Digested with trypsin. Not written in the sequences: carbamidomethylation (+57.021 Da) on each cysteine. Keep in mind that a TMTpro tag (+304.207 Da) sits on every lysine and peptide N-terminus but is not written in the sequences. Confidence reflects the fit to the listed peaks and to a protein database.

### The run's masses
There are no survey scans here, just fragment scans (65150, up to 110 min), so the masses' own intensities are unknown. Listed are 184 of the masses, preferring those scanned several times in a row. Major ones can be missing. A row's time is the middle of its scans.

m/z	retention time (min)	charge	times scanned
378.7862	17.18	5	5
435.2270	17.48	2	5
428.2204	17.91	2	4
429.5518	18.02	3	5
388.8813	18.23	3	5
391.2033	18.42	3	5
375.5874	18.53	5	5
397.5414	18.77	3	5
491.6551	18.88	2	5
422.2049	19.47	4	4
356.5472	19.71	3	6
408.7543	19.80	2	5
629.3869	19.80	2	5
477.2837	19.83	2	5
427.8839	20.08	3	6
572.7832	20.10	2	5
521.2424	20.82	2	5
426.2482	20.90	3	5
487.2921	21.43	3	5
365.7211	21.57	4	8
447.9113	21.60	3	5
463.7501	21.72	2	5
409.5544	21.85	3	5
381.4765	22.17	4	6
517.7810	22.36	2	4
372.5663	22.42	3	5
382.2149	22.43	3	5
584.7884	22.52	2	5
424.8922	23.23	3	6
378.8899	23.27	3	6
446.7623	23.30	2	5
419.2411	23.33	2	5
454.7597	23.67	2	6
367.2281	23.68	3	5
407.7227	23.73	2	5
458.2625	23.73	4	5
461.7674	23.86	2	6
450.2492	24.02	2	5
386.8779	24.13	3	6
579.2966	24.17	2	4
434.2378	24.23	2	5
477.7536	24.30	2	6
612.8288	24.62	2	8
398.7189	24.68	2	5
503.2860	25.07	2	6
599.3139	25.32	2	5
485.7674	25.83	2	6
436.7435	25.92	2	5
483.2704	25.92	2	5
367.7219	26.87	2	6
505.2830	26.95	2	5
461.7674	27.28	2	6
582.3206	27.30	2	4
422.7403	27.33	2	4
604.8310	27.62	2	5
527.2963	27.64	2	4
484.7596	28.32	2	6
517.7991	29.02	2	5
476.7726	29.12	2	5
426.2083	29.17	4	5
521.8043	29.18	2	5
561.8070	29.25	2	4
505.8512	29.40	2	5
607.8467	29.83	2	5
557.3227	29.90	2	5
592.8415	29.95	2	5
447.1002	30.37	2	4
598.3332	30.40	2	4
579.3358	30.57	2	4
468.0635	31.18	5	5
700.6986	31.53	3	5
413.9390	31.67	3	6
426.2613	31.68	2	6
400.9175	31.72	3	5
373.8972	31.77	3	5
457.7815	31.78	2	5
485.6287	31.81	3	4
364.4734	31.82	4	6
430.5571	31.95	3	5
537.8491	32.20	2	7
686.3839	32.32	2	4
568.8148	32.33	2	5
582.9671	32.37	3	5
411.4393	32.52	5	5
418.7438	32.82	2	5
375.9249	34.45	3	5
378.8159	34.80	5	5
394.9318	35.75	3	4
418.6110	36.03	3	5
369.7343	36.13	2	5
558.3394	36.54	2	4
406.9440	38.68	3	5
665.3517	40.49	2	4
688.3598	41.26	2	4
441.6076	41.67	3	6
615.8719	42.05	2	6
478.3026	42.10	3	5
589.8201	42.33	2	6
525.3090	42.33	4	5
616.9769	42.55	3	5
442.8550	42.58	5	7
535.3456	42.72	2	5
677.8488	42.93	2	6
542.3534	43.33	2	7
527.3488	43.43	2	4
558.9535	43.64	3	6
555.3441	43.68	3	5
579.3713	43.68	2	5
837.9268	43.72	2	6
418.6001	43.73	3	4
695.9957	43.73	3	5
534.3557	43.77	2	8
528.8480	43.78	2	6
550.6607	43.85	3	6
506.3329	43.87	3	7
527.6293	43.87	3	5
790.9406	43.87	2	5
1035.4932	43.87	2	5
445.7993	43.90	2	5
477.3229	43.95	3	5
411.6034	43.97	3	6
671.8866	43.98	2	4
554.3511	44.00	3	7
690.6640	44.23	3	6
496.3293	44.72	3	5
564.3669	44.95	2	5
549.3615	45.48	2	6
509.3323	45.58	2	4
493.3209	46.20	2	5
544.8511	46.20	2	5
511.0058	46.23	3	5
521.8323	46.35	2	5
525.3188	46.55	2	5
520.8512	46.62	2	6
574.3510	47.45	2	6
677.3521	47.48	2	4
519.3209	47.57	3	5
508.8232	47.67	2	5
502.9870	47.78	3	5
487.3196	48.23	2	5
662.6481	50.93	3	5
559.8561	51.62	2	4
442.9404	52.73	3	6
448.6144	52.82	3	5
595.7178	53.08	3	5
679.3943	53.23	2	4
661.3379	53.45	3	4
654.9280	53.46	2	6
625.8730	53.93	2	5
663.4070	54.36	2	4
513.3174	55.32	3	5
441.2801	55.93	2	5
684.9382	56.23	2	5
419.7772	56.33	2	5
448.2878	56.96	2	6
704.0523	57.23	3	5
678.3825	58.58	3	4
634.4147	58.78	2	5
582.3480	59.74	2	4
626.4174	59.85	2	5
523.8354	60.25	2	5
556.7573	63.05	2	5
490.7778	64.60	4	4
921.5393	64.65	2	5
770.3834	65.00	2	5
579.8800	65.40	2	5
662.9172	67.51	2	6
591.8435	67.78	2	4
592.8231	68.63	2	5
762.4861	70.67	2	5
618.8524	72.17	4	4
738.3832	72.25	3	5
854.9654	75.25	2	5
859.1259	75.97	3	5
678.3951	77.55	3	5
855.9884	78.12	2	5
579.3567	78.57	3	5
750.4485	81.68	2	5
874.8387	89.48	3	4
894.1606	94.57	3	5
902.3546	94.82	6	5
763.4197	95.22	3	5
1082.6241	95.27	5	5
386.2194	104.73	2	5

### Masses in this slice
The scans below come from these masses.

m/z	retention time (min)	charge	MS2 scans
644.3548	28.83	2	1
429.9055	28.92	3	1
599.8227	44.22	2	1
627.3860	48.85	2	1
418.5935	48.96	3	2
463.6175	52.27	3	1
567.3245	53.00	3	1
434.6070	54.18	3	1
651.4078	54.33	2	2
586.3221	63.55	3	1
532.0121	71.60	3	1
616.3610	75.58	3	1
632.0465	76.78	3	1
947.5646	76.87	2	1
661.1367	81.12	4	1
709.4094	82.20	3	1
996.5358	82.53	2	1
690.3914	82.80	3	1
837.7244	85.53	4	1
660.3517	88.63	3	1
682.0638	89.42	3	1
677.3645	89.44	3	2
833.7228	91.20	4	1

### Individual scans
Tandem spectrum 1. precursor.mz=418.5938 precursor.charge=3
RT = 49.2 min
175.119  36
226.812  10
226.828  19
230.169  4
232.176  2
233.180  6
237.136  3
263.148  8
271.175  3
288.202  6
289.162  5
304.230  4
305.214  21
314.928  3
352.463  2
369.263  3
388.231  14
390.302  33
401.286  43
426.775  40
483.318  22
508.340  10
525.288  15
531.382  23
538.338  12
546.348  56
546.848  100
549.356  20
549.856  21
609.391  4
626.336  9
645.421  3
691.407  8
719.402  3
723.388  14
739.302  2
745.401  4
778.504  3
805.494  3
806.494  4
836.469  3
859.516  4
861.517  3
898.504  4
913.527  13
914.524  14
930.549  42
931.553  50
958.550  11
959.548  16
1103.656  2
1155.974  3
First choice: LLPTHVNR
Confidence in the match: 99%
Fragment annotation: 175.119 -> y1 | 390.302 -> a1 | 531.382 -> b2 | 305.214 -> intact tag | 525.288 -> y4 | 723.388 -> y6 | 388.231 -> y3 | 626.336 -> y5 | 263.148 -> y4++ | 289.162 -> y2 | 836.469 -> y7

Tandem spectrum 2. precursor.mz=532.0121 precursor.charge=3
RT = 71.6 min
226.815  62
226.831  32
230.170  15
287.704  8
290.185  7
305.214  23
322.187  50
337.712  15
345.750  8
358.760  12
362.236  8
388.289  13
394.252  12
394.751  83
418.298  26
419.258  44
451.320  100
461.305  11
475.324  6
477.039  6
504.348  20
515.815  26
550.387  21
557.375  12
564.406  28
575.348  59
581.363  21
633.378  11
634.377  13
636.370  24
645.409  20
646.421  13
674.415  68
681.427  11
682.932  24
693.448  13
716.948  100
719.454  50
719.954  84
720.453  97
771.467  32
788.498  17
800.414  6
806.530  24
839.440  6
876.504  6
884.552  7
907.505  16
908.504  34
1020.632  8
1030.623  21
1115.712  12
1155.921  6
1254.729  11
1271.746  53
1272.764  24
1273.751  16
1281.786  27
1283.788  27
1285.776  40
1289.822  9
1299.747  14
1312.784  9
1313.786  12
First choice: LRVDLELK
Confidence in the match: 90%
Fragment annotation: 451.320 -> y1 | 394.751 -> b4++ | 771.467 -> b4-NH3 | 564.406 -> y2 | 418.298 -> b1 | 515.815 -> b6++ | 806.530 -> y4 | 305.214 -> intact tag | 1030.623 -> b6 | 788.498 -> b4 | 693.448 -> y3 | 557.375 -> b2-NH3 | 287.704 -> b2++ | 1020.632 -> y6 | 884.552 -> b5-NH3

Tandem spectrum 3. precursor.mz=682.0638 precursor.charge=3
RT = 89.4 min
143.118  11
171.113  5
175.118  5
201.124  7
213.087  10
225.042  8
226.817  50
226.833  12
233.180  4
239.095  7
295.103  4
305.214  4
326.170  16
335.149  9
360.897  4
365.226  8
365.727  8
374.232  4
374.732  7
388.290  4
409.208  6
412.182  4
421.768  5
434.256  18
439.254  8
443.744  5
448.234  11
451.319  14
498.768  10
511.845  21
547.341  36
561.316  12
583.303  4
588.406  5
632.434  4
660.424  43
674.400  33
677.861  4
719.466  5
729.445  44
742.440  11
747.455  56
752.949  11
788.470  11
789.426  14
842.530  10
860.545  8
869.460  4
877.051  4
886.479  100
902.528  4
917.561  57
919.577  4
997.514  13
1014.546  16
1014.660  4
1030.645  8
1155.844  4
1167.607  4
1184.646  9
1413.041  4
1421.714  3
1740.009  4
First choice: ELLSIGIQPDILICR
Confidence in the match: 99%
Fragment annotation: 886.479 -> y7 | 917.561 -> b6 | 747.455 -> b4 | 729.445 -> b4-H2O | 660.424 -> b3 | 547.341 -> b2 | 674.400 -> y5 | 434.256 -> b1 | 1014.546 -> y8 | 326.170 -> PDI internal | 789.426 -> y6 | 997.514 -> y8-NH3 | 561.316 -> y4 | 143.118 -> IG-CO internal | 448.234 -> y3 | 842.530 -> b5-H2O | 213.087 -> PD internal | 498.768 -> y8-H2O++ | 1184.646 -> y10 | 335.149 -> y2 | 860.545 -> b5 | 1030.645 -> b7 | 439.254 -> PDIL internal | 201.124 -> LS internal | 443.744 -> y7++ | 171.113 -> IG internal | 175.118 -> y1 | 719.466 -> a4 | 1167.607 -> y10-NH3 | 305.214 -> intact tag | 869.460 -> y7-NH3 | 632.434 -> a3

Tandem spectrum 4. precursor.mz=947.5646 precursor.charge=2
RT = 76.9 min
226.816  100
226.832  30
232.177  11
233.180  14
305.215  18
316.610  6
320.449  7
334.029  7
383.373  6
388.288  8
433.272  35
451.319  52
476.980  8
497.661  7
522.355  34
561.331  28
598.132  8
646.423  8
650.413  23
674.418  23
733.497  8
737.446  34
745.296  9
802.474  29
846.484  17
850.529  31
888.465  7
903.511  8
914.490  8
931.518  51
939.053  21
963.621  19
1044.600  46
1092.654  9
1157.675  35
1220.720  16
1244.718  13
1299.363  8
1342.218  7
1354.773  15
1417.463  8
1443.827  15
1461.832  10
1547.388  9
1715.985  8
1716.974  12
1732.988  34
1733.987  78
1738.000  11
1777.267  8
First choice: QQLQEILSQAK
Confidence in the match: 99%
Fragment annotation: 451.319 -> y1 | 931.518 -> b5 | 1044.600 -> b6 | 1157.675 -> b7 | 433.272 -> b1 | 522.355 -> y2 | 737.446 -> y4 | 850.529 -> y5 | 802.474 -> b4 | 561.331 -> b2 | 674.418 -> b3 | 650.413 -> y3 | 939.053 -> prec-NH3++ | 963.621 -> y6 | 305.215 -> intact tag | 1220.720 -> y8 | 1443.827 -> b10 | 1354.773 -> b9-H2O | 1244.718 -> b8 | 1092.654 -> y7 | 914.490 -> b5-NH3 | 646.423 -> a3

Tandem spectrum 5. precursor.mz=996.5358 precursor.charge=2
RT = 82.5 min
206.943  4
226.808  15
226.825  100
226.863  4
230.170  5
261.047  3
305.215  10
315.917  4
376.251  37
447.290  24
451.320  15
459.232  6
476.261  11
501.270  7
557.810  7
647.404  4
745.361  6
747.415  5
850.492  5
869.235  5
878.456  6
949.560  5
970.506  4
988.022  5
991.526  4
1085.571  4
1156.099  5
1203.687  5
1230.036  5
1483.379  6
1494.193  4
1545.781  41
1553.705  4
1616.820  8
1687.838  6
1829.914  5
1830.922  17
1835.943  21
First choice: AAPNTNQLMASLPFGR
Confidence in the match: 90%
Fragment annotation: 1545.781 -> y14 | 376.251 -> b1 | 447.290 -> b2 | 476.261 -> y4 | 305.215 -> intact tag | 1616.820 -> y15 | 878.456 -> y8 | 459.232 -> y4-NH3 | 988.022 -> prec-NH3++ | 747.415 -> y7

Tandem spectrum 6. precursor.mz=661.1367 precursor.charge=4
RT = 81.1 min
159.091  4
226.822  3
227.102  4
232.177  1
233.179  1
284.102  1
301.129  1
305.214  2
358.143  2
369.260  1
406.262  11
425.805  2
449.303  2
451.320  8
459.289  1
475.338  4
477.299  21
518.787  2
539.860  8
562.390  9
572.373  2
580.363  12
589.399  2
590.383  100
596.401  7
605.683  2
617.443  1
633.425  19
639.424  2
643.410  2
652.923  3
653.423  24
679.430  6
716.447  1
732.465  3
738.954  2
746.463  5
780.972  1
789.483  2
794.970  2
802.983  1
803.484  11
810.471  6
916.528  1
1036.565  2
First choice: KIVELNWNPEMVEK
Confidence in the match: 99%
Fragment annotation: 653.423 -> b6++ | 580.363 -> y2 | 803.484 -> b8++ | 451.320 -> y1 | 539.860 -> b4++ | 596.401 -> b5++ | 679.430 -> y3 | 810.471 -> y4 | 746.463 -> b7++ | 159.091 -> immonium W | 475.338 -> b3++ | 1036.565 -> y6 | 305.214 -> intact tag | 358.143 -> PEM internal | 425.805 -> b2++ | 794.970 -> b8-NH3++ | 518.787 -> y6++ | 916.528 -> b10++ | 369.260 -> b1++

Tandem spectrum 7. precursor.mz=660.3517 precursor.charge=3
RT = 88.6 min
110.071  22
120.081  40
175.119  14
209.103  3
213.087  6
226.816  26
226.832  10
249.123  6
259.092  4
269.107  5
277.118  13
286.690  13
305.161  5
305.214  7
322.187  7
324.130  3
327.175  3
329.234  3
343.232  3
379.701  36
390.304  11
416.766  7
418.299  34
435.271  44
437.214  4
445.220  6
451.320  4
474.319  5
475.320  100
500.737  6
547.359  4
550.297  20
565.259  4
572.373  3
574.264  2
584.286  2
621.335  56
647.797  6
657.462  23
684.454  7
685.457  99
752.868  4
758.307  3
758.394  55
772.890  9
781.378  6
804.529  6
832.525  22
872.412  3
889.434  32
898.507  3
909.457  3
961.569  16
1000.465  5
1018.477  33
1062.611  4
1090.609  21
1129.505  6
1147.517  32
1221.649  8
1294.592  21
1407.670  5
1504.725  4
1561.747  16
First choice: IGPLFEEMHADLFR
Confidence in the match: 99%
Fragment annotation: 475.320 -> b2 | 685.457 -> b4 | 621.335 -> y5 | 758.394 -> y6 | 435.271 -> y3 | 120.081 -> immonium F | 379.701 -> y6++ | 418.299 -> b1 | 1018.477 -> y8 | 1147.517 -> y9 | 889.434 -> y7 | 657.462 -> a4 | 832.525 -> b5 | 110.071 -> immonium H | 1294.592 -> y10 | 1090.609 -> b7 | 550.297 -> y4 | 961.569 -> b6 | 1561.747 -> y13 | 175.119 -> y1 | 277.118 -> FE internal | 390.304 -> a1 | 772.890 -> b11++ | 1221.649 -> b8 | 322.187 -> y2 | 305.214 -> intact tag | 1129.505 -> y9-H2O | 445.220 -> y7++ | 647.797 -> y10++ | 781.378 -> y13++ | 249.123 -> FE-CO internal | 804.529 -> a5 | 500.737 -> y8-H2O++ | 269.107 -> MH internal | 1407.670 -> y11 | 1000.465 -> y8-H2O | 305.161 -> y2-NH3 | 1504.725 -> y12 | 437.214 -> HADL internal | 752.868 -> y12++ | 565.259 -> y9-H2O++ | 259.092 -> EE internal | 1062.611 -> a7 | 324.130 -> HAD internal | 209.103 -> HA internal | 872.412 -> y7-NH3 | 572.373 -> b3 | 574.264 -> y9++

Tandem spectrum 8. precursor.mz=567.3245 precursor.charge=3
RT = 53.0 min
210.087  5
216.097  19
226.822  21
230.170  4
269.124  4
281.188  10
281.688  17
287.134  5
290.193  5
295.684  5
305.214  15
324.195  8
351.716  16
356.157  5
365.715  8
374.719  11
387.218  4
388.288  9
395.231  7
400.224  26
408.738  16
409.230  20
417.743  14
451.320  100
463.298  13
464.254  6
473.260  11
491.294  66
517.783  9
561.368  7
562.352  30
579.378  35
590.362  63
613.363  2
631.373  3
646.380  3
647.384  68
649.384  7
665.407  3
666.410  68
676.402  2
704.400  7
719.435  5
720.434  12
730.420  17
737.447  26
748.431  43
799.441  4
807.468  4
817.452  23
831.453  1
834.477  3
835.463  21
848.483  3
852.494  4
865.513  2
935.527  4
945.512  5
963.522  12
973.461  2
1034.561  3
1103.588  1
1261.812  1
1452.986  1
First choice: WVGTSQASQK
Confidence in the match: 99%
Fragment annotation: 451.320 -> y1 | 666.410 -> y3 | 647.384 -> b3 | 491.294 -> b1 | 590.362 -> b2 | 748.431 -> b4 | 579.378 -> y2 | 562.352 -> y2-NH3 | 737.447 -> y4 | 817.452 -> b5-H2O | 835.463 -> b5 | 216.097 -> SQ internal | 730.420 -> b4-H2O | 305.214 -> intact tag | 463.298 -> a1 | 720.434 -> a4 | 963.522 -> b6 | 649.384 -> y3-NH3 | 561.368 -> y2-H2O | 719.435 -> y4-H2O | 945.512 -> b6-H2O | 287.134 -> SQA internal | 290.193 -> y2++ | 807.468 -> a5 | 269.124 -> SQA-H2O internal | 935.527 -> a6 | 1034.561 -> b7 | 848.483 -> y5-NH3 | 865.513 -> y5 | 1103.588 -> b8-H2O

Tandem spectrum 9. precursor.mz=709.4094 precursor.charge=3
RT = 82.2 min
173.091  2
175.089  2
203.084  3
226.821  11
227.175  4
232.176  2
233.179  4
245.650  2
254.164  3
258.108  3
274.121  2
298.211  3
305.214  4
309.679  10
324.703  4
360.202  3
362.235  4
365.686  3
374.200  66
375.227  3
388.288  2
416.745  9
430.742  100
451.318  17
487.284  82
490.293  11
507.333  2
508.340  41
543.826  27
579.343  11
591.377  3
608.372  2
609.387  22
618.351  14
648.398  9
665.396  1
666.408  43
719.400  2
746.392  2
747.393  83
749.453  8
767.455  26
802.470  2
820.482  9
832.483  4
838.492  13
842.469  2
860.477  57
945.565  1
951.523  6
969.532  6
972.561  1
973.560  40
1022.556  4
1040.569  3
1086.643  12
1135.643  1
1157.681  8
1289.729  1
First choice: GQQEILLAMATGTGK
Confidence in the match: 99%
Fragment annotation: 747.393 -> b4 | 860.477 -> b5 | 666.408 -> y4 | 508.340 -> y2 | 973.560 -> b6 | 767.455 -> y5 | 609.387 -> y3 | 451.318 -> y1 | 618.351 -> b3 | 838.492 -> y6 | 1086.643 -> b7 | 490.293 -> b2 | 820.482 -> y6-H2O | 648.398 -> y4-H2O | 1157.681 -> b8 | 969.532 -> y7 | 951.523 -> y7-H2O | 305.214 -> intact tag | 324.703 -> y4-H2O++ | 362.235 -> b1 | 1022.556 -> y8-H2O | 227.175 -> IL internal | 832.483 -> a5 | 1040.569 -> y8 | 203.084 -> AM internal | 375.227 -> y5-H2O++ | 298.211 -> LLA internal | 258.108 -> QE internal | 591.377 -> y3-H2O | 719.400 -> a4 | 175.089 -> AM-CO internal | 842.469 -> b5-H2O | 173.091 -> AT internal | 274.121 -> AMA internal | 945.565 -> a6 | 1135.643 -> y9-H2O

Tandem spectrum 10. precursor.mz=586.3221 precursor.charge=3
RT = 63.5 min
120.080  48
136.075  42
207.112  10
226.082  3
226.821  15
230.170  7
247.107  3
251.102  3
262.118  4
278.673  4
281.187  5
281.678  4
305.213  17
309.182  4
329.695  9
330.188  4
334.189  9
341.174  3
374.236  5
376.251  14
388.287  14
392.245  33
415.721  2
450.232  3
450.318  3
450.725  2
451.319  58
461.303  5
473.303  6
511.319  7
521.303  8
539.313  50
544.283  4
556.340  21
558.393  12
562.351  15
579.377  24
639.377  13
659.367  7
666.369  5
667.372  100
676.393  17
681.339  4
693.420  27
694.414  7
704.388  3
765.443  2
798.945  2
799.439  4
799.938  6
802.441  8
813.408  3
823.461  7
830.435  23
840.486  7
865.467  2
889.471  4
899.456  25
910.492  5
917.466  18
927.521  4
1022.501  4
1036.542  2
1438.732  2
First choice: SFQYSFNQK
Confidence in the match: 99%
Fragment annotation: 667.372 -> b3 | 451.319 -> y1 | 539.313 -> b2 | 120.080 -> immonium F | 136.075 -> immonium Y | 392.245 -> b1 | 693.420 -> y3 | 899.456 -> b5-H2O | 579.377 -> y2 | 830.435 -> b4 | 917.466 -> b5 | 305.213 -> intact tag | 676.393 -> y3-NH3 | 562.351 -> y2-NH3 | 639.377 -> a3 | 802.441 -> a4 | 521.303 -> b2-H2O | 511.319 -> a2 | 823.461 -> y4-NH3 | 840.486 -> y4 | 910.492 -> y5-NH3 | 889.471 -> a5 | 262.118 -> FN internal | 927.521 -> y5 | 281.678 -> y2-NH3++ | 251.102 -> YS internal | 813.408 -> b4-NH3

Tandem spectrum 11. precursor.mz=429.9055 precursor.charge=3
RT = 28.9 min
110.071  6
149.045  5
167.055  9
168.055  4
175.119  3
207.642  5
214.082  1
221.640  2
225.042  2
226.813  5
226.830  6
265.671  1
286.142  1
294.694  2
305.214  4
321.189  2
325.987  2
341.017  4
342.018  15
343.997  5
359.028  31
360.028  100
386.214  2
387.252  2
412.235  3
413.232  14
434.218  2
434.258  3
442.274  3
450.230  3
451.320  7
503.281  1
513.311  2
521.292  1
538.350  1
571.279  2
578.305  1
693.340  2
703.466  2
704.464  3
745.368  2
First choice: ESGDGSK
Confidence in the match: 90%
Fragment annotation: 451.320 -> y1 | 305.214 -> intact tag | 434.258 -> b1 | 693.340 -> b4 | 578.305 -> b3 | 538.350 -> y2 | 521.292 -> b2 | 503.281 -> b2-H2O

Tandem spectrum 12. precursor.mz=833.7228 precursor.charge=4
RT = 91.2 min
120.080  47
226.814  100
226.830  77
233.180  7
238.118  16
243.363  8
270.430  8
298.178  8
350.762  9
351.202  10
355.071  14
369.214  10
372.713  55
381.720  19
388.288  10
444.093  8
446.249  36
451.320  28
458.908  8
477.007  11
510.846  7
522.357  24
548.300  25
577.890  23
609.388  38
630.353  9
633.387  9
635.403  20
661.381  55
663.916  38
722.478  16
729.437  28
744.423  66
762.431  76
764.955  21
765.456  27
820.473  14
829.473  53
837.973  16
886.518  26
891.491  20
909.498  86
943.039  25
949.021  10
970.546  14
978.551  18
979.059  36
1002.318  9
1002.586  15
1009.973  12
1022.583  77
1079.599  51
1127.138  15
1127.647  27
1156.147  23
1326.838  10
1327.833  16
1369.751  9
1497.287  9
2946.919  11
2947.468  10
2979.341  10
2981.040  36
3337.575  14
First choice: DAGITFIGPTVANIEAMGDKLSAK
Confidence in the match: 99%
Fragment annotation: 909.498 -> b6 | 1022.583 -> b7 | 762.431 -> b5 | 744.423 -> b5-H2O | 661.381 -> b4 | 829.473 -> y10++ | 1079.599 -> b8 | 120.080 -> immonium F | 609.388 -> y3 | 663.916 -> y7++ | 979.059 -> y13++ isotope | 451.320 -> y1 | 729.437 -> y8++ | 765.456 -> y9++ isotope | 1127.647 -> y16++ isotope | 548.300 -> b3 | 943.039 -> y12++ | 522.357 -> y2 | 577.890 -> y5++ | 764.955 -> y9++ | 891.491 -> b6-H2O | 635.403 -> y6++ | 978.551 -> y13++ | 1327.833 -> y7 isotope | 722.478 -> y4 | 1127.138 -> y16++ | 820.473 -> y10-H2O++ | 369.214 -> IGPT internal | 1326.838 -> y7 | 633.387 -> a4 | 298.178 -> PTV internal

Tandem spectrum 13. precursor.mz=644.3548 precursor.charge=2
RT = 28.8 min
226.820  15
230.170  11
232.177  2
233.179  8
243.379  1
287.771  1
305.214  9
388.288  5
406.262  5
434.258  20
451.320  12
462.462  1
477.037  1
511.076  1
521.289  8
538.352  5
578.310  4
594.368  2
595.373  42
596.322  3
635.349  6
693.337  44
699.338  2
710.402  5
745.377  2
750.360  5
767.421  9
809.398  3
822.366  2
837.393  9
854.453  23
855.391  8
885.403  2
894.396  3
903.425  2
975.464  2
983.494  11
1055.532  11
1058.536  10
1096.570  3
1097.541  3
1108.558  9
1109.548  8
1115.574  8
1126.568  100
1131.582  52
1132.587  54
The same neutral mass as scan 11, in a different charge state and at about the same time. Shared peaks include scan 11's b1, b2, b3, b4, y1 and y2.
First choice: ESGDGSK
Confidence in the match: 99%
Fragment annotation: 693.337 -> b4 | 595.373 -> y3 | 854.453 -> y6 | 434.258 -> b1 | 451.320 -> y1 | 305.214 -> intact tag | 767.421 -> y5 | 837.393 -> b6 | 521.289 -> b2 | 635.349 -> prec-H2O++ | 538.352 -> y2 | 750.360 -> b5 | 710.402 -> y4 | 406.262 -> a1 | 578.310 -> b3 | 809.398 -> a6

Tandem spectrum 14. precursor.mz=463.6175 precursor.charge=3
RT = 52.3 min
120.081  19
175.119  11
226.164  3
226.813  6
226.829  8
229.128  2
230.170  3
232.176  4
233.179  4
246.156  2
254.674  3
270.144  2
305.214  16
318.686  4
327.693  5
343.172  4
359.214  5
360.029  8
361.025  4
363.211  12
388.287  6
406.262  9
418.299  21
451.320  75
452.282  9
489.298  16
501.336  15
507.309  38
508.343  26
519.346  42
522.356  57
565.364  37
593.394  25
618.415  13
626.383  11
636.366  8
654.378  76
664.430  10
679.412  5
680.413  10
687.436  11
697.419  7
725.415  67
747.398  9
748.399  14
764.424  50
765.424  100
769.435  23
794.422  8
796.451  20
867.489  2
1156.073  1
First choice: TTFAAAAK
Confidence in the match: 99%
Fragment annotation: 654.378 -> b3 | 451.320 -> y1 | 725.415 -> b4 | 522.356 -> y2 | 507.309 -> b2 | 593.394 -> y3 | 796.451 -> b5 | 120.081 -> immonium F | 489.298 -> b2-H2O | 305.214 -> intact tag | 626.383 -> a3 | 664.430 -> y4 | 406.262 -> b1 | 636.366 -> b3-H2O | 697.419 -> a4 | 226.164 -> y1++ | 867.489 -> b6

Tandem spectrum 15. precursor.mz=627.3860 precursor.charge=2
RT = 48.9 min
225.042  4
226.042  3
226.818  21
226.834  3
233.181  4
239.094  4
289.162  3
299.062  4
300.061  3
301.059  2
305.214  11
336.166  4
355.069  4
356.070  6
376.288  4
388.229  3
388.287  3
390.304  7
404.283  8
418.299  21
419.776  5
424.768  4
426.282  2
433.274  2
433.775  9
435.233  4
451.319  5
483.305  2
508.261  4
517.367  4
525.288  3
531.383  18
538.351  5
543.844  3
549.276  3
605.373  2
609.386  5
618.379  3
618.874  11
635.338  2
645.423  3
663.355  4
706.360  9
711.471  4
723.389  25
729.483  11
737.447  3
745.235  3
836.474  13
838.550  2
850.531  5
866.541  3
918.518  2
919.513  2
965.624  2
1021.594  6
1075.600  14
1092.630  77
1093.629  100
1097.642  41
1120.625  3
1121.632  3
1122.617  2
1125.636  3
The same neutral mass as scan 1, in a different charge state and at about the same time. The peaks in common include that scan's b2, y2, y3, y4, y6 and y7.
First choice: LLPTHVNR
Confidence in the match: 99%
Fragment annotation: 723.389 -> y6 | 418.299 -> b1 | 531.383 -> b2 | 836.474 -> y7 | 729.483 -> b4 | 305.214 -> intact tag | 618.874 -> prec-NH3++ | 706.360 -> y6-NH3 | 433.775 -> b5++ | 390.304 -> a1 | 508.261 -> y4-NH3 | 711.471 -> b4-H2O | 336.166 -> PTH internal | 424.768 -> b5-H2O++ | 435.233 -> PTHV internal | 549.276 -> PTHVN internal | 289.162 -> y2 | 866.541 -> b5 | 525.288 -> y4 | 618.379 -> prec-H2O++ | 388.229 -> y3 | 483.305 -> b6++ | 838.550 -> a5

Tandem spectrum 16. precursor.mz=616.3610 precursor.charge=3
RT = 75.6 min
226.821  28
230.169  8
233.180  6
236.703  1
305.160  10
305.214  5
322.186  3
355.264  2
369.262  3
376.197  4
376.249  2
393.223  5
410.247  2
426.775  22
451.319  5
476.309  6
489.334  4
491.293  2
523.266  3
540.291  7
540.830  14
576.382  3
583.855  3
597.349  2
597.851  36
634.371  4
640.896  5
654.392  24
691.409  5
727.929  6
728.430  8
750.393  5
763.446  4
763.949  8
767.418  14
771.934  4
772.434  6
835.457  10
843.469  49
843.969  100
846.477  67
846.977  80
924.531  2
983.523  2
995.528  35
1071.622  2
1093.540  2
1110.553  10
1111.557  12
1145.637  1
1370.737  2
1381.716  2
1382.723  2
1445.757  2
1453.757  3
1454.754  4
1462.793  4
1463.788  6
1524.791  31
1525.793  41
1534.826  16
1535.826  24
First choice: KDVENIFAFR
Confidence in the match: 99%
Fragment annotation: 597.851 -> b5++ | 995.528 -> y8 | 654.392 -> b6++ | 426.775 -> b2++ | 767.418 -> y6 | 540.830 -> b4++ | 1111.557 -> y9 isotope | 305.160 -> y2-NH3 | 1110.553 -> y9 | 728.430 -> b7++ isotope | 540.291 -> y4 | 727.929 -> b7++ | 476.309 -> b3++ | 305.214 -> intact tag | 750.393 -> y6-NH3 | 393.223 -> y3 | 763.446 -> b8++ | 376.197 -> y3-NH3 | 369.262 -> b1++ | 322.186 -> y2 | 523.266 -> y4-NH3

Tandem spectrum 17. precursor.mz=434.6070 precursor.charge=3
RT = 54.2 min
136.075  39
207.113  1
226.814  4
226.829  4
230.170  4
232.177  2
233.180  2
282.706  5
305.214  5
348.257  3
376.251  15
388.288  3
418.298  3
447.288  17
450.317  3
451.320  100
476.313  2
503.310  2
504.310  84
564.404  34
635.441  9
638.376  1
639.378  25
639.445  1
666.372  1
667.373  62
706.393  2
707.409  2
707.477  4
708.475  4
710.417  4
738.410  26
First choice: AAGYALK
Confidence in the match: 99%
Fragment annotation: 451.320 -> y1 | 504.310 -> b3 | 667.373 -> b4 | 136.075 -> immonium Y | 564.404 -> y2 | 738.410 -> b5 | 639.378 -> a4 | 447.288 -> b2 | 376.251 -> b1 | 635.441 -> y3 | 282.706 -> y2++ | 305.214 -> intact tag | 710.417 -> a5 | 348.257 -> a1 | 476.313 -> a3

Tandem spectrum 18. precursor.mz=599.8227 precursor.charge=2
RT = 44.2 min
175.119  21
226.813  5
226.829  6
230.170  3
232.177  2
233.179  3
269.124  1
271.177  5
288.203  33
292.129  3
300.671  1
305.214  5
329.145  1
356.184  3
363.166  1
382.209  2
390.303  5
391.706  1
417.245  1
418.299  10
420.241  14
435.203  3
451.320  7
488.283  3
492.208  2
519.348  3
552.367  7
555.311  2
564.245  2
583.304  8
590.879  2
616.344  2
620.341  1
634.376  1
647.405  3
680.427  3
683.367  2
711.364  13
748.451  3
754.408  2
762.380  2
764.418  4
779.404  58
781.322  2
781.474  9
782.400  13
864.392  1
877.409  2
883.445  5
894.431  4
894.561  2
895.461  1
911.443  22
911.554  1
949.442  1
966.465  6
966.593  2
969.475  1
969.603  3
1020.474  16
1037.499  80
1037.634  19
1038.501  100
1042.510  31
First choice: DYQAELR
Confidence in the match: 99%
Fragment annotation: 779.404 -> y6 | 288.203 -> y2 | 911.443 -> b5 | 175.119 -> y1 | 420.241 -> b1 | 711.364 -> b3 | 782.400 -> b4 | 583.304 -> b2 | 271.177 -> y2-NH3 | 305.214 -> intact tag | 883.445 -> a5 | 488.283 -> y4 | 683.367 -> a3 | 762.380 -> y6-NH3 | 616.344 -> y5 | 555.311 -> a2 | 492.208 -> YQAE internal | 754.408 -> a4 | 417.245 -> y3 | 329.145 -> QAE internal | 363.166 -> YQA internal

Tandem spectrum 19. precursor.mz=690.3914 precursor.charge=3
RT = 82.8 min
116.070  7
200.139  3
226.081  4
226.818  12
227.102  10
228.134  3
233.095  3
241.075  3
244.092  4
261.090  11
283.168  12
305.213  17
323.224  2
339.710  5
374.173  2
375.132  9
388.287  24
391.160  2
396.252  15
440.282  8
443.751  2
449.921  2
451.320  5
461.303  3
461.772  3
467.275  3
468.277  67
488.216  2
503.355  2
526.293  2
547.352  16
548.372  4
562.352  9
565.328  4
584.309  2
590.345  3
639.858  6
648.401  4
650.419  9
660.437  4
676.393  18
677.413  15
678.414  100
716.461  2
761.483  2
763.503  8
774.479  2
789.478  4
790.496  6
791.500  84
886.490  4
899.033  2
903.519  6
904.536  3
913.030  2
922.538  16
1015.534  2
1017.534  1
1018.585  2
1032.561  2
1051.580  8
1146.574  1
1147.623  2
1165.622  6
First choice: YPLIMENLNKEP
Confidence in the match: 99%
Fragment annotation: 678.414 -> b3 | 791.500 -> b4 | 468.277 -> b1 | 676.393 -> NKE internal | 305.213 -> intact tag | 922.538 -> b5 | 547.352 -> NK internal | 677.413 -> y3 | 261.090 -> ME internal | 227.102 -> y2-H2O | 562.352 -> KE internal | 375.132 -> MEN internal | 650.419 -> a3 | 763.503 -> a4 | 1051.580 -> b6 | 440.282 -> a1 | 116.070 -> y1 | 1165.622 -> b7 | 789.478 -> LNKE internal | 226.081 -> EN-H2O internal | 565.328 -> b2 | 244.092 -> EN internal | 660.437 -> LNK internal | 904.536 -> y5 | 228.134 -> NL internal | 233.095 -> ME-CO internal | 200.139 -> NL-CO internal | 488.216 -> IMEN internal | 774.479 -> NLNK internal | 374.173 -> IME internal | 913.030 -> b10++ | 1147.623 -> y7 | 1018.585 -> y6 | 584.309 -> PLIME internal

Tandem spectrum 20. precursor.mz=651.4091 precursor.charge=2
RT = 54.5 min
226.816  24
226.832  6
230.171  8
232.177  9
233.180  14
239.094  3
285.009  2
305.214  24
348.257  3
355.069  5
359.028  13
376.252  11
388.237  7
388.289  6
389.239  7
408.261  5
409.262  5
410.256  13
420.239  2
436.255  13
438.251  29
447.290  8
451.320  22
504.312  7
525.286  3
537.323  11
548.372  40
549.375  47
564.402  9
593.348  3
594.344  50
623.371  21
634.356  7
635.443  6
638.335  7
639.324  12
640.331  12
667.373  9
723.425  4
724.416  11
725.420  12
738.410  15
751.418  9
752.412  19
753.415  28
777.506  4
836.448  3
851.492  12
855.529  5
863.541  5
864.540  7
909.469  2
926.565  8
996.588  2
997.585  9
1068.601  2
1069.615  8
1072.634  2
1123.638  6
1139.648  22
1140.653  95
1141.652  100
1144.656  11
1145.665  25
Same neutral mass as scan 17, at another charge and at about the same time. The peaks in common include scan 17's b1, b2, b3, b4, b5, y1, y2 and y3.
First choice: AAGYALK
Confidence in the match: 90%
Fragment annotation: 305.214 -> intact tag | 451.320 -> y1 | 738.410 -> b5 | 851.492 -> b6 | 376.252 -> b1 | 667.373 -> b4 | 564.402 -> y2 | 926.565 -> y6 | 447.290 -> b2 | 504.312 -> b3 | 635.443 -> y3 | 855.529 -> y5 | 348.257 -> a1

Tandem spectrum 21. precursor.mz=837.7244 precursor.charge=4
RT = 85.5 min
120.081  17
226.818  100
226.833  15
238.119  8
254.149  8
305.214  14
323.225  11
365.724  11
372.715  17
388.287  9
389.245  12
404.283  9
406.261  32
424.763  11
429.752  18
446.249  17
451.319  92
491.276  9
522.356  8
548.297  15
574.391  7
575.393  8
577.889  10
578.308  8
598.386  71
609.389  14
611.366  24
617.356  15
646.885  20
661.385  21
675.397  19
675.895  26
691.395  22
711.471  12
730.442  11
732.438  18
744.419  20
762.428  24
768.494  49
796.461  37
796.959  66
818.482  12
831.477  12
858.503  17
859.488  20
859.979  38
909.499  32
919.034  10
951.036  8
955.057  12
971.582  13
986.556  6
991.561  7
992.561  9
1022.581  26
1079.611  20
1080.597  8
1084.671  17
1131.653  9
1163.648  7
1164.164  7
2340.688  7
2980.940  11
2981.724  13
Compared with scan 12, this peptide measures about 16.01 Da heavier. Shared peaks include scan 12's b5, b6, b7, b8, y1, y2, y3 and y5++. Moved by the same mass, divided by the ion's charge: that scan's y12++ to 951.036, y13++ to 986.556.
First choice: DAGITFIGPTVANIEAM[+15.9949]GDKLSAK
Confidence in the match: 99%
Fragment annotation: 451.319 -> y1 | 909.499 -> b6 | 1022.581 -> b7 | 762.428 -> b5 | 661.385 -> b4 | 1079.611 -> b8 | 744.419 -> b5-H2O | 120.081 -> immonium F | 548.297 -> b3 | 305.214 -> intact tag | 609.389 -> y3 | 919.034 -> y12-CH4SO++ | 577.889 -> y5++ | 491.276 -> b2 | 1131.653 -> y17-CH4SO++ | 951.036 -> y12++ | 522.356 -> y2 | 1163.648 -> y17++ | 986.556 -> y13++

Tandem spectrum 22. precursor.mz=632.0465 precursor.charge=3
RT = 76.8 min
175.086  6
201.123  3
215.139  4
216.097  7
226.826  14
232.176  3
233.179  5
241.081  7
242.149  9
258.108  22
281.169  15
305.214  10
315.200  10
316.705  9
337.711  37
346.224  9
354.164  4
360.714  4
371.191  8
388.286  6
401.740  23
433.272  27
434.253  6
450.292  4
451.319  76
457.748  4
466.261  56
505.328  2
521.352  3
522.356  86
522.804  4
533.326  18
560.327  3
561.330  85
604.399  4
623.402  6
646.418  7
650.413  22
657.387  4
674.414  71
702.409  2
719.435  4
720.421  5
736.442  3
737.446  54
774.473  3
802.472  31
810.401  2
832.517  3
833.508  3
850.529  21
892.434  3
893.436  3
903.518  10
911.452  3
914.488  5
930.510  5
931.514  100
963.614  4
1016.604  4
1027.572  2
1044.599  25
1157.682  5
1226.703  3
The same neutral mass as scan 4, at another charge and at about the same time. Recurring here: scan 4's b6, b7, y1, y2, y3, y4, y5 and y6.
First choice: QQLQEILSQAK
Confidence in the match: 99%
Fragment annotation: 931.514 -> b5 | 522.356 -> y2 | 561.330 -> b2 | 451.319 -> y1 | 674.414 -> b3 | 737.446 -> y4 | 802.472 -> b4 | 433.272 -> b1 | 1044.599 -> b6 | 650.413 -> y3 | 258.108 -> QE internal | 850.529 -> y5 | 903.518 -> a5 | 305.214 -> intact tag | 242.149 -> QL internal | 371.191 -> LQE internal | 646.418 -> a3 | 216.097 -> SQ internal | 720.421 -> y4-NH3 | 914.488 -> b5-NH3 | 1157.682 -> b7 | 719.435 -> y4-H2O | 657.387 -> b3-NH3 | 1016.604 -> a6 | 360.714 -> y4-NH3++ | 963.614 -> y6 | 201.123 -> LS internal | 833.508 -> y5-NH3 | 832.517 -> y5-H2O | 1226.703 -> b8-H2O | 774.473 -> a4 | 505.328 -> y2-NH3 | 1027.572 -> b6-NH3

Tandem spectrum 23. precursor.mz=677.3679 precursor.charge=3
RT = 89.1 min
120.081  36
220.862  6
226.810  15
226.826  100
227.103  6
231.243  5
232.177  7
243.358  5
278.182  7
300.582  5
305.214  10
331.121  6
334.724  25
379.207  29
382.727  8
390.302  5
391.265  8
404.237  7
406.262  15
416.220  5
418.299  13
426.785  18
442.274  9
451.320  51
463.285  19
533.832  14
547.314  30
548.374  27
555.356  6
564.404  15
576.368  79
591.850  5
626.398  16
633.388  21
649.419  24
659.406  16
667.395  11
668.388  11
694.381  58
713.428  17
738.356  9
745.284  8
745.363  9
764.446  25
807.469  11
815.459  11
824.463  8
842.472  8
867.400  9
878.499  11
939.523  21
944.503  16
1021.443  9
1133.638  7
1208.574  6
First choice: LYSFEFPESPGALLR
Confidence in the match: 98%
Fragment annotation: 120.081 -> immonium F | 939.523 -> y9 | 713.428 -> y7 | 944.503 -> b5 | 626.398 -> y6 | 418.299 -> b1 | 668.388 -> b3 | 815.459 -> b4 | 305.214 -> intact tag | 824.463 -> y8-H2O | 842.472 -> y8 | 390.302 -> a1

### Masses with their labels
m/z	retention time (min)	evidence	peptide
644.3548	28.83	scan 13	ESGDGSK
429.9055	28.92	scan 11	ESGDGSK
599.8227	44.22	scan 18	DYQAELR
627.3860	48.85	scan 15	LLPTHVNR
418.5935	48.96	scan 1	LLPTHVNR
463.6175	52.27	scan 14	TTFAAAAK
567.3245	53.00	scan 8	WVGTSQASQK
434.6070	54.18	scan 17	AAGYALK
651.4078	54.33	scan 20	AAGYALK
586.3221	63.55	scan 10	SFQYSFNQK
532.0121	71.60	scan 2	LRVDLELK
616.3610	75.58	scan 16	KDVENIFAFR
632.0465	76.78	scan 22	QQLQEILSQAK
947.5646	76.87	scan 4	QQLQEILSQAK
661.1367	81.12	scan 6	KIVELNWNPEMVEK
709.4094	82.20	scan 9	GQQEILLAMATGTGK
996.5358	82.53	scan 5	AAPNTNQLMASLPFGR
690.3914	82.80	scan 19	YPLIMENLNKEP
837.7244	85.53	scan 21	DAGITFIGPTVANIEAM[+15.9949]GDKLSAK
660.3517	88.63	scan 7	IGPLFEEMHADLFR
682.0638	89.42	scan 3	ELLSIGIQPDILICR
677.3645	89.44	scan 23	LYSFEFPESPGALLR
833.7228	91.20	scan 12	DAGITFIGPTVANIEAMGDKLSAK